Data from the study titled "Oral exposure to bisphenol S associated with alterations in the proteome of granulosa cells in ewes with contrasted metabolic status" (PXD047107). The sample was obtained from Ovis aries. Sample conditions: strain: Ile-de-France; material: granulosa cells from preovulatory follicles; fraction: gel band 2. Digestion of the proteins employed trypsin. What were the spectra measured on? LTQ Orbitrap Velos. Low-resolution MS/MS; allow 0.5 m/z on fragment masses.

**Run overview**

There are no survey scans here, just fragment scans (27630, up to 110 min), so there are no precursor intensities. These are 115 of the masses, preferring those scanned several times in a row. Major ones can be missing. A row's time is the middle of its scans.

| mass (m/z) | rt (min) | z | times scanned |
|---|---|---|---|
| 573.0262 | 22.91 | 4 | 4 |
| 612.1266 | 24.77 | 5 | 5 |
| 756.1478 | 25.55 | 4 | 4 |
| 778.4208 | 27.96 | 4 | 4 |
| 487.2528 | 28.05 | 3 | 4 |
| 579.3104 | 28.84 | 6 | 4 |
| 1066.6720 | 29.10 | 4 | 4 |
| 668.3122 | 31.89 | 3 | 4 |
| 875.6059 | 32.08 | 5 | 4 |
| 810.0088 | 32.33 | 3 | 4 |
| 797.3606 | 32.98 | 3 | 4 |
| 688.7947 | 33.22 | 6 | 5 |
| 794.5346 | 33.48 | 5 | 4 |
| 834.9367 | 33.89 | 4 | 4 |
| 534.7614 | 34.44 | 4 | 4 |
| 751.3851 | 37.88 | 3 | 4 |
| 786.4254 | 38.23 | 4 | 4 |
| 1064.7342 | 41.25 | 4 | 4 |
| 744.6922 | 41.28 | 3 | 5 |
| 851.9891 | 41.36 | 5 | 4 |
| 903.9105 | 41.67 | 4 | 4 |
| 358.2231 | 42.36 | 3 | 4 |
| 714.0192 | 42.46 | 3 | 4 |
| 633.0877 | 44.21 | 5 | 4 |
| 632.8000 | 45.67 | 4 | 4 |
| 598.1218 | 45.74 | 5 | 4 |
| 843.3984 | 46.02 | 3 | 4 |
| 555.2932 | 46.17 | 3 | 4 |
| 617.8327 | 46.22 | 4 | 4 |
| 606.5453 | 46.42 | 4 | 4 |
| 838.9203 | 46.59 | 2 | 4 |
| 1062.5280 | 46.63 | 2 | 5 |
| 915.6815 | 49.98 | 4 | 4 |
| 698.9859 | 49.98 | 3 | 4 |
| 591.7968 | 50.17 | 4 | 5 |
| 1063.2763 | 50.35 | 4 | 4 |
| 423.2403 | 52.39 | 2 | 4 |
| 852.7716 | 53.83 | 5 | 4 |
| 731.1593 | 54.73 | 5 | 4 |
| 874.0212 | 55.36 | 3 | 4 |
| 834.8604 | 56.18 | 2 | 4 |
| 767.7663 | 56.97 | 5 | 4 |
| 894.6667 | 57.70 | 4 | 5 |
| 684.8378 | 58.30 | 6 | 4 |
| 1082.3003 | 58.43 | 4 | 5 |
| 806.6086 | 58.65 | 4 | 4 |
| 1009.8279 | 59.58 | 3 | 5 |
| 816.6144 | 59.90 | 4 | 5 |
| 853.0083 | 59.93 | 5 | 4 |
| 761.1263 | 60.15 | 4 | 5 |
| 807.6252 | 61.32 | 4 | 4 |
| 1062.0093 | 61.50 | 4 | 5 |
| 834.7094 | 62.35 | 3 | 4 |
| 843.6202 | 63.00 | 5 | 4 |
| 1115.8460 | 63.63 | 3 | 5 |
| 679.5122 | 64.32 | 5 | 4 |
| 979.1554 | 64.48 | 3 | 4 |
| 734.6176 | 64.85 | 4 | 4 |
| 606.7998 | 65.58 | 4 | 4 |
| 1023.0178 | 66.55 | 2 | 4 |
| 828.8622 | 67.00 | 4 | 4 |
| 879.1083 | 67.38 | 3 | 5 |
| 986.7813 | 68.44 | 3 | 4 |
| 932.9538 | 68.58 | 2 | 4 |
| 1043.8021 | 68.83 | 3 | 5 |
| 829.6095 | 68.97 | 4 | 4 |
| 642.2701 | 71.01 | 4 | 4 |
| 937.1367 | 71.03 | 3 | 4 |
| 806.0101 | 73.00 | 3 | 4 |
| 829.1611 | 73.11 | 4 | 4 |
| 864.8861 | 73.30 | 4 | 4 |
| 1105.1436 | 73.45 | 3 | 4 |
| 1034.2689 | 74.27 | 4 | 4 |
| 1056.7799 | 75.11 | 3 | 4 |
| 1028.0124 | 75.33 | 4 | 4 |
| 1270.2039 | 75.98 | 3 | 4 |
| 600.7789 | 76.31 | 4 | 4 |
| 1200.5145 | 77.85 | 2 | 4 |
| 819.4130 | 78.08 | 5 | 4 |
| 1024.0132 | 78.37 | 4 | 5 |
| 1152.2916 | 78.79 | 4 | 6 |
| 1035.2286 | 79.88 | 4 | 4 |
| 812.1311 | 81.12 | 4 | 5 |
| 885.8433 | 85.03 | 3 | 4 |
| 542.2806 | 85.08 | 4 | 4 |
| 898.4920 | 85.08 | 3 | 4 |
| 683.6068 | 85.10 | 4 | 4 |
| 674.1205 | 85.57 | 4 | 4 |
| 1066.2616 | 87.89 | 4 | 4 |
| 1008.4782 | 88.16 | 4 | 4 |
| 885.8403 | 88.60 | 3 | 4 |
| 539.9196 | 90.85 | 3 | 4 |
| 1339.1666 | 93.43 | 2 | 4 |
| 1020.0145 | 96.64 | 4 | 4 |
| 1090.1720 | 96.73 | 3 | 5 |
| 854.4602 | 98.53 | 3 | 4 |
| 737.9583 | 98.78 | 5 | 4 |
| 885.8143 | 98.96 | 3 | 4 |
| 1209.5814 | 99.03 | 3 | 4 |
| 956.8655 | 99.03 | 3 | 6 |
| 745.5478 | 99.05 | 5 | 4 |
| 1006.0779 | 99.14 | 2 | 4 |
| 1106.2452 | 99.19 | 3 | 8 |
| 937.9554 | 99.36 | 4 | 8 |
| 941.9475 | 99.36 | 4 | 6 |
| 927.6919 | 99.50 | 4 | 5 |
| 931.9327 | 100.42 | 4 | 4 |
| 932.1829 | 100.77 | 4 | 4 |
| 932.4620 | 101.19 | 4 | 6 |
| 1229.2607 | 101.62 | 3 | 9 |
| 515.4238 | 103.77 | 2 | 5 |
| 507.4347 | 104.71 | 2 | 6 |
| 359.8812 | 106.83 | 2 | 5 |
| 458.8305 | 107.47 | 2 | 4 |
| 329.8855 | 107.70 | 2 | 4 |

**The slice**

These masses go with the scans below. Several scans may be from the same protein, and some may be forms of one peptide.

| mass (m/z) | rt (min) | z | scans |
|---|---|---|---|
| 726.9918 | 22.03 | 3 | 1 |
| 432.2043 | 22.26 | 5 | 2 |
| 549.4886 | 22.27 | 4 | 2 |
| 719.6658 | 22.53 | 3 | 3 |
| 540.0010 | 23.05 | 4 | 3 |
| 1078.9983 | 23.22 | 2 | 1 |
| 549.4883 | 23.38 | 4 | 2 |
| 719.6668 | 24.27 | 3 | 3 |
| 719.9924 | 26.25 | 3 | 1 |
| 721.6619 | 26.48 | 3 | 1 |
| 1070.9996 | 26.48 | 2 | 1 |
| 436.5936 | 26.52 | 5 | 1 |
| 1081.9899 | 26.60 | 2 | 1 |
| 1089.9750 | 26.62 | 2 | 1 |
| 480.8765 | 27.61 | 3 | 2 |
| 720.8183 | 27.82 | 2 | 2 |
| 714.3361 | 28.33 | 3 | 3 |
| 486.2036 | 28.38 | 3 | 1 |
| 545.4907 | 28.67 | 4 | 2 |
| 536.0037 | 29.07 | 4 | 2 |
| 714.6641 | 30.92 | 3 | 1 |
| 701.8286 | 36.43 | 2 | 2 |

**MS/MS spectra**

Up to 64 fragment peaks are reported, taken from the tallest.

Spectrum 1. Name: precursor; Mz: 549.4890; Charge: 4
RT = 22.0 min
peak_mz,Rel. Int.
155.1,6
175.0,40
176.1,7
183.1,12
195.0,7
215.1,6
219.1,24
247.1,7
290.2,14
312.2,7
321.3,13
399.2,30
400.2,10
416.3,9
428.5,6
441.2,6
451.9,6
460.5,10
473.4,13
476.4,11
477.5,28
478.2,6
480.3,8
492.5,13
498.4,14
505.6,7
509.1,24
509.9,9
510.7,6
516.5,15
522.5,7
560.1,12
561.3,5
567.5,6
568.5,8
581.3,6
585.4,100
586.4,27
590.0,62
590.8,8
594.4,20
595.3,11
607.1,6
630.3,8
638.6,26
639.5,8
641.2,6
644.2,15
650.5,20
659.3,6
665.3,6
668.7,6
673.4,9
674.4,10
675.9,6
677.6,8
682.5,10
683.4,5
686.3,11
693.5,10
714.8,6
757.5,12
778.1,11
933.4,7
Peptide: M[Oxidation]VLENFGGDGHARGDSVSHR plus a calcium ion in place of two protons (+37.947 Da), site not determined, 90%
Peak labels: 175.0: y1, 312.2: y2, 399.2: y3, 498.4: y4, 585.4: y5, 757.5: y7, 561.3: y10²⁺, 590.0: y11²⁺, 675.9: y13²⁺, 778.1: y15²⁺, 650.5: y18³⁺, 247.1: b2, 641.2: b5, 219.1: a2, 400.2: y3 isotope, 586.4: y5 isotope

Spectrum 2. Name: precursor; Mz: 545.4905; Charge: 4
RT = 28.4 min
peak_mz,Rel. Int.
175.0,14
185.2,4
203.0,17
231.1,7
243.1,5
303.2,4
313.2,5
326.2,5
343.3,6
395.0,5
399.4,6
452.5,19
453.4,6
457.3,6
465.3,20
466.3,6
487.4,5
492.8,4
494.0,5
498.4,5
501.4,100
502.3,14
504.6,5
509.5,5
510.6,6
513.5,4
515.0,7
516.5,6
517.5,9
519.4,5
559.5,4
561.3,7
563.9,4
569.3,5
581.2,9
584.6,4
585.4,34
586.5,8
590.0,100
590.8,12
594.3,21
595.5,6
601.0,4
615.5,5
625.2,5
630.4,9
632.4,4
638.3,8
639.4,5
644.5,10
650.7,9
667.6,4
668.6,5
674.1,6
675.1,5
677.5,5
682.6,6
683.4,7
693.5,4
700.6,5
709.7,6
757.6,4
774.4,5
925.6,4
Compared with scan 1, this peptide measures about 15.99 Da lighter. The peaks in common include that scan's y1, y4, y5, y11²⁺ and y18³⁺. Moved by the same mass: scan 1's b2 to 231.1.
Peptide: MVLENFGGDGHARGDSVSHR + a calcium ion in place of two protons (+37.947 Da) (site open), 90%
Peak labels: 175.0: y1, 498.4: y4, 585.4: y5, 590.0: y11²⁺, 650.7: y18³⁺, 231.1: b2, 501.4: b9²⁺, 594.3: b17³⁺, 644.5: y18-H2O³⁺, 326.2: b3-H2O, 569.3: b5-H2O, 203.0: a2, 581.2: y11-H2O²⁺ or y11-NH3²⁺, 586.5: y5 isotope

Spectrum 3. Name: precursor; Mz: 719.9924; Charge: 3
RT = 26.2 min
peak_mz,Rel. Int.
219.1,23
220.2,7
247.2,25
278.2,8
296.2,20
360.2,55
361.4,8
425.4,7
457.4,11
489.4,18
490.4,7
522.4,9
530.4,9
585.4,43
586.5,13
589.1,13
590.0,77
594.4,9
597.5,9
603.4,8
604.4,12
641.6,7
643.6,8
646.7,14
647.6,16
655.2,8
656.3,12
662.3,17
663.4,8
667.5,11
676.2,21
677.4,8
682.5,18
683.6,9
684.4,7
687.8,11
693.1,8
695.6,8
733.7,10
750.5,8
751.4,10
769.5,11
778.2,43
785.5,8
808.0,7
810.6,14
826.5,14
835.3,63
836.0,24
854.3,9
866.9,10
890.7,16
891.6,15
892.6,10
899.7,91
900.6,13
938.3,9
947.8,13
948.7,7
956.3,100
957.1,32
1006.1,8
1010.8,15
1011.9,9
Compared with scan 1, this peptide measures about 36.97 Da lighter. The peaks in common include scan 1's b2, y5, y11²⁺, y13²⁺ and y15²⁺. Moved by the same mass: that scan's b5 to 604.4.
Peptide: M[Oxidation]VLEN[Deamidated]FGGDGHARGDSVSHR, 75%
Peak labels: 585.4: y5, 457.4: y8²⁺, 590.0: y11²⁺, 647.6: y12²⁺, 676.2: y13²⁺, 778.2: y15²⁺, 835.3: y16²⁺, 899.7: y17²⁺, 956.3: y18²⁺, 1006.1: y19²⁺, 247.2: b2, 360.2: b3, 489.4: b4, 604.4: b5, 751.4: b6, 662.3: b19³⁺, 682.5: y6-H2O, 219.1: a2, 361.4: b3 isotope, 490.4: b4 isotope, 586.5: y5 isotope, 683.6: y6-H2O isotope

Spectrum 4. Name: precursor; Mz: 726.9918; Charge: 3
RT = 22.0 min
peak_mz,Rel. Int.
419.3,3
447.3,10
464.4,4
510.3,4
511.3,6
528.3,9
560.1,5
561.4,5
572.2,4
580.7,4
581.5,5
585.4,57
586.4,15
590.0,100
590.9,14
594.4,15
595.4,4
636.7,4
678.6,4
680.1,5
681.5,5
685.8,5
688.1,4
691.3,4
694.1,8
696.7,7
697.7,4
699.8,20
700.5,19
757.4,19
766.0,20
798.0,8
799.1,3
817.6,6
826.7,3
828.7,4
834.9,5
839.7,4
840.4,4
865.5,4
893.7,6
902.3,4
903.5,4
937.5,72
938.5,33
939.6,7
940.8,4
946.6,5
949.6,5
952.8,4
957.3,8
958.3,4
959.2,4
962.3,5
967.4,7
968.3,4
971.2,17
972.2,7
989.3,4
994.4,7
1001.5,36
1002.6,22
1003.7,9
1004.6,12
Peptide: none found

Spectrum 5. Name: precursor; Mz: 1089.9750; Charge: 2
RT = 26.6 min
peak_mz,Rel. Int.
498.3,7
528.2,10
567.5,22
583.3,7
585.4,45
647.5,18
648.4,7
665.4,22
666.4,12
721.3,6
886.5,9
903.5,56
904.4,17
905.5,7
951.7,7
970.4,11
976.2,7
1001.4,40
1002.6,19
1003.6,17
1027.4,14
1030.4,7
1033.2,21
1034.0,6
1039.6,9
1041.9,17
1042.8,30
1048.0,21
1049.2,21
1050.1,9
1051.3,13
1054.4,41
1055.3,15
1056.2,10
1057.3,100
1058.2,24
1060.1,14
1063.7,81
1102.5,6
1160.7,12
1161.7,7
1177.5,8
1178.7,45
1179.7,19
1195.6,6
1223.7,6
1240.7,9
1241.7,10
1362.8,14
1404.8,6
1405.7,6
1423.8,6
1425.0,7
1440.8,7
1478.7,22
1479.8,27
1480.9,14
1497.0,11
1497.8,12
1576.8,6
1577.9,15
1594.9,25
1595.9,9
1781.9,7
Peptide: MVLENFGGDGHARGDSVSHR and a calcium ion in place of two protons (+37.947 Da), position not fixed by the fragments, 40%
Peak labels: 498.3: y4, 585.4: y5, 1178.7: y11, 647.5: y12²⁺, 886.5: b8, 1001.4: b9, 1195.6: b11, 1479.8: b14, 1594.9: b15, 567.5: y5-H2O, 1160.7: y11-H2O, 1177.5: b11-H2O, 1404.8: b13-H2O, 1576.8: b15-H2O, 1030.4: a10, 1179.7: y11 isotope, 1480.9: b14 isotope, 1595.9: b15 isotope

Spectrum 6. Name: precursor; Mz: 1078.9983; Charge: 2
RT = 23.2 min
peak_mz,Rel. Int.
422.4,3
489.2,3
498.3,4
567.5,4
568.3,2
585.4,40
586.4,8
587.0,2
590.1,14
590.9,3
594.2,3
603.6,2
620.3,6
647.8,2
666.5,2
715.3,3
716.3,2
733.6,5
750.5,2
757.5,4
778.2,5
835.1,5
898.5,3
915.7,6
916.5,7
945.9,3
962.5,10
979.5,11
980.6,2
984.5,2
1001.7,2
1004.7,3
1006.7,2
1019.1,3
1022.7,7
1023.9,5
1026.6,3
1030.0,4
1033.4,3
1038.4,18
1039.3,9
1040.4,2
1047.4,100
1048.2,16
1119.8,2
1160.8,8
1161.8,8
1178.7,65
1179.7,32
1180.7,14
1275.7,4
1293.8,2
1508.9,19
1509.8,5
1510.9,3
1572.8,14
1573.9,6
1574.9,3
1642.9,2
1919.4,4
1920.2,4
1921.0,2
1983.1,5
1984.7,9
Compared with scan 1, this peptide measures about 37.94 Da lighter. The peaks in common include that scan's y4, y5, y7 and y11²⁺. Moved by the same mass: scan 1's b5 to 603.6.
Peptide: M[Oxidation]VLENFGGDGHARGDSVSHR, 99%
Peak labels: 498.3: y4, 585.4: y5, 757.5: y7, 984.5: y9, 1178.7: y11, 590.1: y11²⁺, 1293.8: y12, 835.1: y16²⁺, 489.2: b4, 603.6: b5, 750.5: b6, 979.5: b9, 1572.8: b15, 1983.1: b19, 567.5: y5-H2O, 1160.8: y11-H2O, 1275.7: y12-H2O, 733.6: b6-NH3, 962.5: b9-NH3, 1642.9: b16-NH3, 980.6: b9 isotope, 1179.7: y11 isotope, 1573.9: b15 isotope

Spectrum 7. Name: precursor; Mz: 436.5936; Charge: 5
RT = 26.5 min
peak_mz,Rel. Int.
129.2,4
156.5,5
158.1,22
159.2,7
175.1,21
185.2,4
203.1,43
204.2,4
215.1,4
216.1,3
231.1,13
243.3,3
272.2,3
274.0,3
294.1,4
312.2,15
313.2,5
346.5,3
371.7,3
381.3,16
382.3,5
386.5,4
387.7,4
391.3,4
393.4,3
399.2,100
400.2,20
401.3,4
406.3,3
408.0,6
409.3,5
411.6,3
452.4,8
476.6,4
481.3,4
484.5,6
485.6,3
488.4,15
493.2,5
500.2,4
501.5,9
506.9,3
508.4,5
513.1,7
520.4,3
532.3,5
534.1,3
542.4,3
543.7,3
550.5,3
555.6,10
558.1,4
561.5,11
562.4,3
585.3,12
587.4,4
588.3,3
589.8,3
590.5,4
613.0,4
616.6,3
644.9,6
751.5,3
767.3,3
Peptide: none found

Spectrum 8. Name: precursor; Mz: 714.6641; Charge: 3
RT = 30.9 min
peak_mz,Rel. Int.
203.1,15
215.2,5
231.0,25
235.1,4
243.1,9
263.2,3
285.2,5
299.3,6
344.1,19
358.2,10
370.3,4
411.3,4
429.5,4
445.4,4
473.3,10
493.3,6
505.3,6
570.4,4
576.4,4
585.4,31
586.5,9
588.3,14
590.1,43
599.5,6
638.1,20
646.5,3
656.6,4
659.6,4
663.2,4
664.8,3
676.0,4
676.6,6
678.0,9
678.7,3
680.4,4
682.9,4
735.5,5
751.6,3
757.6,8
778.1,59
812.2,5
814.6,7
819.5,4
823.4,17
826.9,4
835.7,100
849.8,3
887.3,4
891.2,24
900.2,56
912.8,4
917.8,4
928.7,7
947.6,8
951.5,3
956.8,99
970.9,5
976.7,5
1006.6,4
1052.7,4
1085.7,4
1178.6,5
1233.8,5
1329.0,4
Relative to scan 6, this peptide measures about 15.01 Da lighter. Shared peaks include that scan's y5, y11 and y11²⁺. Shifted by that mass: that scan's b5 to 588.3, b6 to 735.5.
Peptide: MVLEN[Deamidated]FGGDGHARGDSVSHR, 98%
Peak labels: 585.4: y5, 1178.6: y11, 590.1: y11²⁺, 676.0: y13²⁺, 778.1: y15²⁺, 835.7: y16²⁺, 900.2: y17²⁺, 956.8: y18²⁺, 638.1: y18³⁺, 231.0: b2, 344.1: b3, 473.3: b4, 588.3: b5, 735.5: b6, 891.2: y17-H2O²⁺, 203.1: a2, 586.5: y5 isotope

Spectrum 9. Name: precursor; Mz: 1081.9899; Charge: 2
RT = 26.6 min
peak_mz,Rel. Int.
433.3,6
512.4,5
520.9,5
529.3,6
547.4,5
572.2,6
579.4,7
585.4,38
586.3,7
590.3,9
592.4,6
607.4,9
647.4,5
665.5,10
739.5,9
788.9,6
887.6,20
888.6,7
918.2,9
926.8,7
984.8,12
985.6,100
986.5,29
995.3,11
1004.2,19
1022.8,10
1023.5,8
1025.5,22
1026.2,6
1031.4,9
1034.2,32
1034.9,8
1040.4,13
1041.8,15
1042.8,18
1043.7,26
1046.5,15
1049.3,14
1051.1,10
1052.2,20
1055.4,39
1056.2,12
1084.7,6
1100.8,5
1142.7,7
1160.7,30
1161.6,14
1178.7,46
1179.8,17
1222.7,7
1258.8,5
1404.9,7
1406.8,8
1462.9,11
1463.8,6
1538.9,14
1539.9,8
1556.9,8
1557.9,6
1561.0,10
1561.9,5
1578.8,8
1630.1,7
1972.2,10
Peptide: MVLENFGGDGHARGDSVSHR with a sodium ion in place of a proton (+21.982 Da) (unlocalised), 40%
Peak labels: 585.4: y5, 984.8: y9, 1178.7: y11, 647.4: y12²⁺, 985.6: b9, 1042.8: b10, 1406.8: b13, 1578.8: b15, 926.8: b18²⁺, 995.3: b19²⁺, 592.4: b5-NH3, 1025.5: b10-NH3, 1561.0: b15-H2O, 1972.2: b19-NH3, 1222.7: a12, 739.5: b6-NH3 or y7-H2O, 586.3: y5 isotope, 986.5: b9 isotope

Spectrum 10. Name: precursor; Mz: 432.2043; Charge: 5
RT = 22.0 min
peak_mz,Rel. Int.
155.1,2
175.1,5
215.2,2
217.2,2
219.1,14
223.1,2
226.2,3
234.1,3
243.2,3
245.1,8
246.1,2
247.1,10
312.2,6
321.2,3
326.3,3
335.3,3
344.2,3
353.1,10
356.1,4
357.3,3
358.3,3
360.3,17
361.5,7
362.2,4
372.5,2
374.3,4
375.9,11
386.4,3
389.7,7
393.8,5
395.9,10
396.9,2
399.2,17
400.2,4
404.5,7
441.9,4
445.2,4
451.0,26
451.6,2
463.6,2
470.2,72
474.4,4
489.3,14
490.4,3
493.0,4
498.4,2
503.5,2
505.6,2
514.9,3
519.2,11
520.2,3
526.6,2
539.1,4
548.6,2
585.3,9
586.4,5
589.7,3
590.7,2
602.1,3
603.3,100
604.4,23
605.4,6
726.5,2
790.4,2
Same neutral mass as scan 6, in a different charge state. Shared peaks include that scan's b4, b5 and y5.
Peptide: M[Oxidation]VLENFGGDGHARGDSVSHR, 99%
Peak labels: 175.1: y1, 312.2: y2, 399.2: y3, 585.3: y5, 451.0: y13³⁺, 470.2: y14³⁺, 247.1: b2, 360.3: b3, 489.3: b4, 603.3: b5, 375.9: b6²⁺, 219.1: a2, 400.2: y3 isotope, 490.4: b4 isotope, 604.4: b5 isotope

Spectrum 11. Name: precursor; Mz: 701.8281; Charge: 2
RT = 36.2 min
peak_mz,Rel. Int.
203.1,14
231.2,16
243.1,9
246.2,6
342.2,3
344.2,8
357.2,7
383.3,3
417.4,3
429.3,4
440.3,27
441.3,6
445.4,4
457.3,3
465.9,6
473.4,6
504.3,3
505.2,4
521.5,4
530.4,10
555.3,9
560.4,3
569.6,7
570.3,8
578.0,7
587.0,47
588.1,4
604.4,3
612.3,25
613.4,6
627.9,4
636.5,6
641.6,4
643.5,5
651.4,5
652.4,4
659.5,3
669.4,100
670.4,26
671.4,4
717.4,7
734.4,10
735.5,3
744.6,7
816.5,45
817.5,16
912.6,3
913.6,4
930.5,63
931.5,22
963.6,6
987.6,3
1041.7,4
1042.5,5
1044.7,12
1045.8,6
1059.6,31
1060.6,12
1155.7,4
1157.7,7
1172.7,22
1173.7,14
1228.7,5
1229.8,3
Relative to scan 8, the neutral mass is about 739.33 Da lighter. The peaks in common include that scan's b2, b3 and b4. Moved by the same mass, divided by the ion's charge: that scan's y16²⁺ to 465.9 (y9²⁺ here), y17²⁺ to 530.4 (y10²⁺ here), y18²⁺ to 587.0 (y11²⁺ here).
Peptide: MVLENFGGDGHAR, 99%
Peak labels: 246.2: y2, 383.3: y3, 440.3: y4, 555.3: y5, 612.3: y6, 669.4: y7, 816.5: y8, 930.5: y9, 465.9: y9²⁺, 1059.6: y10, 530.4: y10²⁺, 1172.7: y11, 587.0: y11²⁺, 636.5: y12²⁺, 231.2: b2, 344.2: b3, 473.4: b4, 734.4: b6, 963.6: b9, 1157.7: b11, 1228.7: b12, 651.4: y7-H2O, 1042.5: y10-NH3, 570.3: b5-NH3, 717.4: b6-NH3, 203.1: a2, 445.4: a4, 441.3: y4 isotope, 613.4: y6 isotope, 670.4: y7 isotope, 735.5: b6 isotope, 817.5: y8 isotope, 931.5: y9 isotope, 1060.6: y10 isotope, 1173.7: y11 isotope, 1229.8: b12 isotope

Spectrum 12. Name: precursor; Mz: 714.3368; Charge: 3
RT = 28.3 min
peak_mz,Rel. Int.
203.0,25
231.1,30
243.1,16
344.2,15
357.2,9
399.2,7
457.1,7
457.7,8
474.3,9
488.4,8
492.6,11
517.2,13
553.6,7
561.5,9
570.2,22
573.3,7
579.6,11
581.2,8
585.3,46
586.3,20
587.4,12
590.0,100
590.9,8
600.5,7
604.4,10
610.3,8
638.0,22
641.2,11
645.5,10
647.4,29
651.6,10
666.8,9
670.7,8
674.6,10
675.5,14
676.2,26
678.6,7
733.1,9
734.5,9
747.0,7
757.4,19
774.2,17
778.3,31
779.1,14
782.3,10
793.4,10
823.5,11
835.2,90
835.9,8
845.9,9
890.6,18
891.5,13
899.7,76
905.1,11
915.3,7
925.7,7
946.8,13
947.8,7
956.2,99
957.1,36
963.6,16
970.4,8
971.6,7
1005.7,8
Against scan 8, this peptide measures about 0.98 Da lighter. Shared peaks include scan 8's b2, b3, y5, y11²⁺, y15²⁺ and y16²⁺.
Peptide: MVLENFGGDGHARGDSVSHR, 99%
Peak labels: 399.2: y3, 585.3: y5, 757.4: y7, 457.7: y8²⁺, 561.5: y10²⁺, 590.0: y11²⁺, 647.4: y12²⁺, 778.3: y15²⁺, 835.2: y16²⁺, 899.7: y17²⁺, 956.2: y18²⁺, 1005.7: y19²⁺, 231.1: b2, 344.2: b3, 734.5: b6, 963.6: b9, 579.6: b11²⁺, 915.3: b18²⁺, 586.3: y5 isotope

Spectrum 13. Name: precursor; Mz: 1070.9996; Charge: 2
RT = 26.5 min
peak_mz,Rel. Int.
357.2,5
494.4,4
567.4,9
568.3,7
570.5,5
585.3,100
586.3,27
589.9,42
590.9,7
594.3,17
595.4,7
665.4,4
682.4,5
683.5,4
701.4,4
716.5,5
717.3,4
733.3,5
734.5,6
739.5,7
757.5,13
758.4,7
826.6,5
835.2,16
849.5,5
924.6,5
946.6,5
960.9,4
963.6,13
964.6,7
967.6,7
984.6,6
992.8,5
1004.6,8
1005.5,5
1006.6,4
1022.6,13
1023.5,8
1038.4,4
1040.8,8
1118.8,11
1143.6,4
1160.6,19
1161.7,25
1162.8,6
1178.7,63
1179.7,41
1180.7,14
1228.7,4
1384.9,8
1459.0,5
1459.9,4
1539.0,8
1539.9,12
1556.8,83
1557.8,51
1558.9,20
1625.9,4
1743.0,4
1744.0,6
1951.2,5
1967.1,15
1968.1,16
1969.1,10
Same neutral mass as scan 12, in a different charge state, but 2 min earlier. The peaks in common include scan 12's b6, b9, y5, y7, y11²⁺ and y16²⁺.
Peptide: MVLENFGGDGHARGDSVSHR, 99%
Peak labels: 585.3: y5, 757.5: y7, 984.6: y9, 1178.7: y11, 589.9: y11²⁺, 835.2: y16²⁺, 734.5: b6, 963.6: b9, 1228.7: b12, 1384.9: b13, 1556.8: b15, 1743.0: b17, 1967.1: b19, 567.4: y5-H2O, 682.4: y6-H2O, 739.5: y7-H2O, 967.6: y9-NH3, 1160.6: y11-H2O, 1161.7: y11-NH3, 570.5: b5-NH3, 716.5: b6-H2O, 946.6: b9-NH3, 1539.9: b15-NH3, 1625.9: b16-H2O, 586.3: y5 isotope, 758.4: y7 isotope, 964.6: b9 isotope, 1162.8: y11-NH3 isotope, 1179.7: y11 isotope, 1557.8: b15 isotope, 1968.1: b19 isotope

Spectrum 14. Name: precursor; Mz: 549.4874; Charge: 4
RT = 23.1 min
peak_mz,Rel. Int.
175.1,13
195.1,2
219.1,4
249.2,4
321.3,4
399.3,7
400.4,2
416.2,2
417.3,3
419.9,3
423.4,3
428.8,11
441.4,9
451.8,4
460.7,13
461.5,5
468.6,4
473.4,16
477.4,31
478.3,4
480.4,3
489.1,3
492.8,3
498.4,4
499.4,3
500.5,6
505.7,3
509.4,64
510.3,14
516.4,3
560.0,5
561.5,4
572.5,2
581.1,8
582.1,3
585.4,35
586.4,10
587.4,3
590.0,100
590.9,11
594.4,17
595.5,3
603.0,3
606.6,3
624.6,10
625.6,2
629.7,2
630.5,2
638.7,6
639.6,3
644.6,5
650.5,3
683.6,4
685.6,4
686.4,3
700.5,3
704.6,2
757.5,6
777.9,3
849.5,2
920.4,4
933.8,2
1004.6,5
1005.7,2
The same precursor as scan 1. Recurring here: that scan's y1, y3, y4, y5, y7, y10²⁺ and y11²⁺.
Peptide: M[Oxidation]VLENFGGDGHARGDSVSHR with a calcium ion in place of two protons (+37.947 Da) (unlocalised), 90%
Peak labels: 175.1: y1, 399.3: y3, 498.4: y4, 585.4: y5, 700.5: y6, 757.5: y7, 561.5: y10²⁺, 590.0: y11²⁺, 704.6: y14²⁺, 849.5: b16²⁺, 509.4: b9²⁺ or b4-H2O, 400.4: y3 isotope, 586.4: y5 isotope

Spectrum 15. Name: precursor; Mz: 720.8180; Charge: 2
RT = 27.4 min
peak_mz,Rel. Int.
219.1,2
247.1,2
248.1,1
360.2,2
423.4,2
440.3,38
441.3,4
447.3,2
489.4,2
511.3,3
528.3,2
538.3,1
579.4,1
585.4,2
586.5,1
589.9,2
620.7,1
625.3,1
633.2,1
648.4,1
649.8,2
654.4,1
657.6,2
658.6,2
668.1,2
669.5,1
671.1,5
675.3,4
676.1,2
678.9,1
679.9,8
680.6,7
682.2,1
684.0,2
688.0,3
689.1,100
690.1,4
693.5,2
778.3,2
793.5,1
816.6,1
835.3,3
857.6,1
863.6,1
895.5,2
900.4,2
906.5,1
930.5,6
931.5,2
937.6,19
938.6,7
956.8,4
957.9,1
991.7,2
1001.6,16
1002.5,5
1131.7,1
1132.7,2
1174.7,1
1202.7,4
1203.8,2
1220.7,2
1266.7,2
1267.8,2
Compared with scan 11, the neutral mass is about 37.98 Da heavier. Recurring here: scan 11's y4 and y9. Moved by the same mass: that scan's b4 to 511.3, b9 to 1001.6.
Peptide: M[Oxidation]VLENFGGDGHAR with a sodium ion in place of a proton (+21.982 Da); the site is not settled, 90%
Peak labels: 440.3: y4, 930.5: y9, 360.2: b3, 511.3: b4, 1001.6: b9, 423.4: y4-NH3, 441.3: y4 isotope, 931.5: y9 isotope, 1002.5: b9 isotope

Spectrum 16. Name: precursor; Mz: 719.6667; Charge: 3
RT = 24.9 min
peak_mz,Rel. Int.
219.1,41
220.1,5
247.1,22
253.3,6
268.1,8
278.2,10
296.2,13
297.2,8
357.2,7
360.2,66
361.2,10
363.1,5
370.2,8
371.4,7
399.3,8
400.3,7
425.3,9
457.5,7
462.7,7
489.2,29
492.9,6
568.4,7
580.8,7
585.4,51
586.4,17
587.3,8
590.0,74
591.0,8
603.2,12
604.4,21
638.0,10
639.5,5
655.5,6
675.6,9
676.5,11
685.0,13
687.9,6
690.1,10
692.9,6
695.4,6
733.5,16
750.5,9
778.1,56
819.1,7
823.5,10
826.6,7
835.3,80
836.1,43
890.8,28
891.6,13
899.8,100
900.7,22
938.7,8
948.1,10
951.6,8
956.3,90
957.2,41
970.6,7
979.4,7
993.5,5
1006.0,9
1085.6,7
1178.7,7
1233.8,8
The same neutral mass as scan 6, in a different charge state, but 2 min later. Shared peaks include scan 6's b4, b5, b6, b9, y5, y11, y11²⁺ and y16²⁺.
Peptide: M[Oxidation]VLENFGGDGHARGDSVSHR, 99%
Peak labels: 399.3: y3, 585.4: y5, 457.5: y8²⁺, 492.9: y9²⁺, 1178.7: y11, 590.0: y11²⁺, 675.6: y13²⁺, 778.1: y15²⁺, 835.3: y16²⁺, 899.8: y17²⁺, 956.3: y18²⁺, 247.1: b2, 360.2: b3, 489.2: b4, 603.2: b5, 750.5: b6, 979.4: b9, 568.4: y5-NH3, 580.8: y11-H2O²⁺, 695.4: y14-H2O²⁺, 733.5: b6-NH3, 219.1: a2, 361.2: b3 isotope, 586.4: y5 isotope

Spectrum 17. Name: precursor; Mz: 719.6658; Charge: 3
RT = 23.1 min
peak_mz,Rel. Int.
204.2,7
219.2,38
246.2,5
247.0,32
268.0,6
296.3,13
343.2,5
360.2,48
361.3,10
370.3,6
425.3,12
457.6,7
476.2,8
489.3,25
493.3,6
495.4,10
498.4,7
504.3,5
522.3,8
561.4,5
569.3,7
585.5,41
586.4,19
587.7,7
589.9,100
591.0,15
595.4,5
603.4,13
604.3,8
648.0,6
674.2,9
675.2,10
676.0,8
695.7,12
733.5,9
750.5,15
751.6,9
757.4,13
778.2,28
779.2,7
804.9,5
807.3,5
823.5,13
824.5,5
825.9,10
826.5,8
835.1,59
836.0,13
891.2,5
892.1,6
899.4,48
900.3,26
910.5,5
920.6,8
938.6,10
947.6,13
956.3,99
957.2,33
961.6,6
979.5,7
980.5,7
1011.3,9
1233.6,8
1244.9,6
Same precursor as scan 16, but 2 min earlier. Recurring here: that scan's b5, b6, b9, y5, y11²⁺, y16²⁺, y17²⁺ and y18²⁺.
Peptide: M[Oxidation]VLENFGGDGHARGDSVSHR, 99%
Peak labels: 498.4: y4, 585.5: y5, 757.4: y7, 561.4: y10²⁺, 589.9: y11²⁺, 835.1: y16²⁺, 899.4: y17²⁺, 956.3: y18²⁺, 247.0: b2, 360.2: b3, 489.3: b4, 603.4: b5, 750.5: b6, 807.3: b7, 979.5: b9, 961.6: b9-H2O, 219.2: a2, 778.2: y15²⁺ or b15-H2O²⁺, 361.3: b3 isotope, 586.4: y5 isotope, 751.6: b6 isotope

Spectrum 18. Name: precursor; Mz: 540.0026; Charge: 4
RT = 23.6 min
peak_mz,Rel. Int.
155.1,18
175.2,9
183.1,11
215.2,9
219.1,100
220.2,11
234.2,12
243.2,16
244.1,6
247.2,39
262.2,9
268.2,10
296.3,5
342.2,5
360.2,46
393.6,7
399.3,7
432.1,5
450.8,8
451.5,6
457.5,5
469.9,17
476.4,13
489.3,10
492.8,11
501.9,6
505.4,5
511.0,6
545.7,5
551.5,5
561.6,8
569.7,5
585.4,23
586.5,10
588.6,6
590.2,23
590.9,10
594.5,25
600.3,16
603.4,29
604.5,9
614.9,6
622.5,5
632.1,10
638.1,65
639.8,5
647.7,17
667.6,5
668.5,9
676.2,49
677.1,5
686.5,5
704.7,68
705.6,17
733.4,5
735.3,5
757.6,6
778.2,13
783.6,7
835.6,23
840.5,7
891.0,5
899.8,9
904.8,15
The same neutral mass as scan 6, at another charge and at about the same time. Shared peaks include that scan's b4, b5, y5, y7 and y11²⁺.
Peptide: M[Oxidation]VLENFGGDGHARGDSVSHR, 99%
Peak labels: 175.2: y1, 399.3: y3, 585.4: y5, 757.6: y7, 457.5: y8²⁺, 492.8: y9²⁺, 561.6: y10²⁺, 590.2: y11²⁺, 647.7: y12²⁺, 676.2: y13²⁺, 704.7: y14²⁺, 899.8: y17²⁺, 600.3: y17³⁺, 638.1: y18³⁺, 247.2: b2, 360.2: b3, 489.3: b4, 603.4: b5, 342.2: b3-H2O, 733.4: b6-NH3, 219.1: a2, 778.2: y15²⁺ or b15-H2O²⁺, 586.5: y5 isotope, 604.5: b5 isotope

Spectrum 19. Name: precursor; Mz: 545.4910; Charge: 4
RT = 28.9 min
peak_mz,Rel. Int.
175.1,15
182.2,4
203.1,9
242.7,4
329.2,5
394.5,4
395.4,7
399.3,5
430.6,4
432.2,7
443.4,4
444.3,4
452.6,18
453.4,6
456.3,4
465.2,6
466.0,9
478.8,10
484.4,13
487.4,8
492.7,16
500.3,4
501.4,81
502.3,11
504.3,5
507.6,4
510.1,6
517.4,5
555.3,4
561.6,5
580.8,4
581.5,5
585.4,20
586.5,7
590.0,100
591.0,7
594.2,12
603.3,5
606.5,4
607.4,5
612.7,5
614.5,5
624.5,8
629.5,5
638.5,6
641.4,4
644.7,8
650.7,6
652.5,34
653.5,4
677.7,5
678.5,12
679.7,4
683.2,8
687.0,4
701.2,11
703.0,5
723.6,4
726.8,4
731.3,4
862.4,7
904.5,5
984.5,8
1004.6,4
Same precursor as scan 2. Recurring here: scan 2's b9²⁺, b17³⁺, y1, y5 and y11²⁺.
Peptide: MVLENFGGDGHARGDSVSHR + a calcium ion in place of two protons (+37.947 Da) (site open), 90%
Peak labels: 175.1: y1, 399.3: y3, 585.4: y5, 984.5: y9, 492.7: y9²⁺, 590.0: y11²⁺, 501.4: b9²⁺, 594.2: b17³⁺, 203.1: a2, 683.2: y6-NH3 or y19³⁺, 586.5: y5 isotope

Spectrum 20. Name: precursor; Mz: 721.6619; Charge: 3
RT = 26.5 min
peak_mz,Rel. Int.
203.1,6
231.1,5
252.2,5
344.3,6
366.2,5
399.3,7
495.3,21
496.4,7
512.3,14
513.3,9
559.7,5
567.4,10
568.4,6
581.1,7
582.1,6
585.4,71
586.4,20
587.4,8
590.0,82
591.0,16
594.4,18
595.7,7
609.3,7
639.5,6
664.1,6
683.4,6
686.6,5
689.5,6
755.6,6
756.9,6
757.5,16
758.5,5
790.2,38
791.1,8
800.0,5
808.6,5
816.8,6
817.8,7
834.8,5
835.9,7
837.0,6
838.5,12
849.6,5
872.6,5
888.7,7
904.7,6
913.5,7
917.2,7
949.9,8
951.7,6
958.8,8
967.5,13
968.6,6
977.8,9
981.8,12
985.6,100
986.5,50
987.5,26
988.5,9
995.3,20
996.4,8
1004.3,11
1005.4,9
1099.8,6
Relative to scan 12, this peptide measures about 21.98 Da heavier. Recurring here: scan 12's b2, b3, y3, y5, y7 and y11²⁺. Shifted by that mass: scan 12's b9 to 985.6.
Peptide: MVLENFGGDGHARGDSVSHR and a sodium ion in place of a proton (+21.982 Da), position not fixed by the fragments, 90%
Peak labels: 399.3: y3, 585.4: y5, 757.5: y7, 913.5: y8, 590.0: y11²⁺, 231.1: b2, 344.3: b3, 495.3: b4, 609.3: b5, 985.6: b9, 790.2: b15²⁺, 995.3: b19²⁺, 567.4: y5-H2O, 683.4: y6-NH3, 496.4: b4 isotope, 586.4: y5 isotope, 758.5: y7 isotope, 986.5: b9 isotope

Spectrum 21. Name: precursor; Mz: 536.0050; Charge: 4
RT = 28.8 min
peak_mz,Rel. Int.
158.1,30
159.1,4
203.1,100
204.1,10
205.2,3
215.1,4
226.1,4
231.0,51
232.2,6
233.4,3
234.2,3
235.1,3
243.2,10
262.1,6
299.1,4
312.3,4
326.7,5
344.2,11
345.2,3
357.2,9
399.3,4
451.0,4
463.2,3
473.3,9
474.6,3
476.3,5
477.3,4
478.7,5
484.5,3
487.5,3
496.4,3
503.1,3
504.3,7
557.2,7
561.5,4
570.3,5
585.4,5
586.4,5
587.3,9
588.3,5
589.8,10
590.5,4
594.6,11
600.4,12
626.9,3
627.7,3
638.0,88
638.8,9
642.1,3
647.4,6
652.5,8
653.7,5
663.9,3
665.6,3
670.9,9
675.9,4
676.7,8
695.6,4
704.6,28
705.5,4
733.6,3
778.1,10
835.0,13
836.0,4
Same neutral mass as scan 12, in a different charge state and at about the same time. The peaks in common include scan 12's b2, b3, y3, y5, y11²⁺, y12²⁺, y15²⁺ and y16²⁺.
Peptide: MVLENFGGDGHARGDSVSHR, 99%
Peak labels: 312.3: y2, 399.3: y3, 585.4: y5, 589.8: y11²⁺, 647.4: y12²⁺, 675.9: y13²⁺, 704.6: y14²⁺, 778.1: y15²⁺, 835.0: y16²⁺, 600.4: y17³⁺, 638.0: y18³⁺, 670.9: y19³⁺, 231.0: b2, 344.2: b3, 473.3: b4, 587.3: b5, 158.1: y1-NH3, 203.1: a2

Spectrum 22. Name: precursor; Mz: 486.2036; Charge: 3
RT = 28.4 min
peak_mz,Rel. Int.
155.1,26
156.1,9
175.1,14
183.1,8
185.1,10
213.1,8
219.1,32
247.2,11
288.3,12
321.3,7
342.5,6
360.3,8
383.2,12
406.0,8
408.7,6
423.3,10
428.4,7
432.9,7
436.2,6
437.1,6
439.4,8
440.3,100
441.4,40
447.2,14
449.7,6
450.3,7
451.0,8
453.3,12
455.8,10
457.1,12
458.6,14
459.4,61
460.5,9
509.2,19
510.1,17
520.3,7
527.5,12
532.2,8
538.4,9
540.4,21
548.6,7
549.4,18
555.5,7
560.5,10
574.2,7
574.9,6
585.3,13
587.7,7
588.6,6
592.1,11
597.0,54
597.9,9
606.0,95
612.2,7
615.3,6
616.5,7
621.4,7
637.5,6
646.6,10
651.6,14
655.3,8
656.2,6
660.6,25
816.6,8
Against scan 1, the neutral mass is about 738.34 Da lighter. Recurring here: that scan's b2 and y1. Shifted by that mass, divided by the ion's charge: that scan's y15²⁺ to 408.7 (y8²⁺ here).
Peptide: M[Oxidation]VLENFGGDGHAR plus a calcium ion in place of two protons (+37.947 Da), site not determined, 90%
Peak labels: 175.1: y1, 383.2: y3, 440.3: y4, 555.5: y5, 612.2: y6, 816.6: y8, 408.7: y8²⁺, 549.4: y10²⁺, 606.0: y11²⁺, 655.3: y12²⁺, 247.2: b2, 360.3: b3, 219.1: a2, 423.3: b7²⁺ or y4-NH3, 509.2: b9²⁺ or b4-H2O, 441.4: y4 isotope

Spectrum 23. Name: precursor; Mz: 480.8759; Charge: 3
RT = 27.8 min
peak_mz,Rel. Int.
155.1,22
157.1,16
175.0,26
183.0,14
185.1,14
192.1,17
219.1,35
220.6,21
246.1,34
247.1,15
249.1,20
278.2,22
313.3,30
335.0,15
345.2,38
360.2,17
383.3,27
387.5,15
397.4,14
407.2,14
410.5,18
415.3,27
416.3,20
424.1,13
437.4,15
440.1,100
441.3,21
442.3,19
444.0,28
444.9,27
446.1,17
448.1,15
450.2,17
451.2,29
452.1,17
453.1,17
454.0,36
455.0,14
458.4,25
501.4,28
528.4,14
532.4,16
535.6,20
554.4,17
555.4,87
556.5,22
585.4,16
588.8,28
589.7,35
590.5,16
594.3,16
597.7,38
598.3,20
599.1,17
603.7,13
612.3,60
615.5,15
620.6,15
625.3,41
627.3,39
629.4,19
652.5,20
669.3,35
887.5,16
Compared with scan 11, the neutral mass is about 37.96 Da heavier. Recurring here: that scan's y2, y3, y4, y5, y6 and y7.
Peptide: MVLENFGGDGHAR + a potassium ion in place of a proton (+37.956 Da) (site open), 90%
Peak labels: 175.0: y1, 246.1: y2, 383.3: y3, 192.1: y3²⁺, 440.1: y4, 220.6: y4²⁺, 555.4: y5, 612.3: y6, 669.3: y7, 625.3: b5, 313.3: b5²⁺, 415.3: b7²⁺, 501.4: b9²⁺, 598.3: b11²⁺, 157.1: y1-H2O, 441.3: y4 isotope, 556.5: y5 isotope

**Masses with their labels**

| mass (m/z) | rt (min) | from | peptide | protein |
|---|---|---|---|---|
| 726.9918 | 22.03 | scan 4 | unknown | - |
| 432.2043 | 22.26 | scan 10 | M[Oxidation]VLENFGGDGHARGDSVSHR | FGA |
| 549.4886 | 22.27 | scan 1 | M[Oxidation]VLENFGGDGHARGDSVSHR + a calcium ion in place of two protons (+37.947 Da) (site open) | FGA |
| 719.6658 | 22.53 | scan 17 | M[Oxidation]VLENFGGDGHARGDSVSHR | FGA |
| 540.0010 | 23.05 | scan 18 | M[Oxidation]VLENFGGDGHARGDSVSHR | FGA |
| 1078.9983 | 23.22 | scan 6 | M[Oxidation]VLENFGGDGHARGDSVSHR | FGA |
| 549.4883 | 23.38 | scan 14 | M[Oxidation]VLENFGGDGHARGDSVSHR with a calcium ion in place of two protons (+37.947 Da); the site is not settled | FGA |
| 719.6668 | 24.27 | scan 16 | M[Oxidation]VLENFGGDGHARGDSVSHR | FGA |
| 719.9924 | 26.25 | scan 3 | M[Oxidation]VLEN[Deamidated]FGGDGHARGDSVSHR (uncertain) | FGA, if the peptide is right |
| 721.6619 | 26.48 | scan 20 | MVLENFGGDGHARGDSVSHR, carrying a sodium ion in place of a proton (+21.982 Da) at an undetermined site | FGA |
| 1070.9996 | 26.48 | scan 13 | MVLENFGGDGHARGDSVSHR | FGA |
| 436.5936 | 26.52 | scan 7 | unknown | - |
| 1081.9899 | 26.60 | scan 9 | MVLENFGGDGHARGDSVSHR plus a sodium ion in place of a proton (+21.982 Da), site not determined (only a guess) | FGA, if the peptide is right |
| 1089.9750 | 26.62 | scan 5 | MVLENFGGDGHARGDSVSHR and a calcium ion in place of two protons (+37.947 Da), position not fixed by the fragments (only a guess) | FGA, if the peptide is right |
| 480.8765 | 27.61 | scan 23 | MVLENFGGDGHAR, carrying a potassium ion in place of a proton (+37.956 Da) at an undetermined site | FGA |
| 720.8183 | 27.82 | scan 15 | M[Oxidation]VLENFGGDGHAR with a sodium ion in place of a proton (+21.982 Da) (unlocalised) | FGA |
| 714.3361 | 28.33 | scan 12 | MVLENFGGDGHARGDSVSHR | FGA |
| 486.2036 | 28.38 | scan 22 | M[Oxidation]VLENFGGDGHAR + a calcium ion in place of two protons (+37.947 Da) (site open) | FGA |
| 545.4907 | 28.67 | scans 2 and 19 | MVLENFGGDGHARGDSVSHR and a calcium ion in place of two protons (+37.947 Da), position not fixed by the fragments | FGA |
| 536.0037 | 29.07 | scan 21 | MVLENFGGDGHARGDSVSHR | FGA |
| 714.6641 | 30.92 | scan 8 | MVLEN[Deamidated]FGGDGHARGDSVSHR | FGA |
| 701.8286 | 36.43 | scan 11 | MVLENFGGDGHAR | FGA |

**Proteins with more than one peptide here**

- Scans 1, 2, 6, 8, 10, 11, 12, 13, 14, 15, 16, 17, 18, 19, 20, 21, 22 and 23: 2 peptides of Fibrinogen alpha chain (FGA, A0AC11E6W8). These scans cover residues 288-307 of its 864 residues. Scans 3, 5 and 9 may belong here too.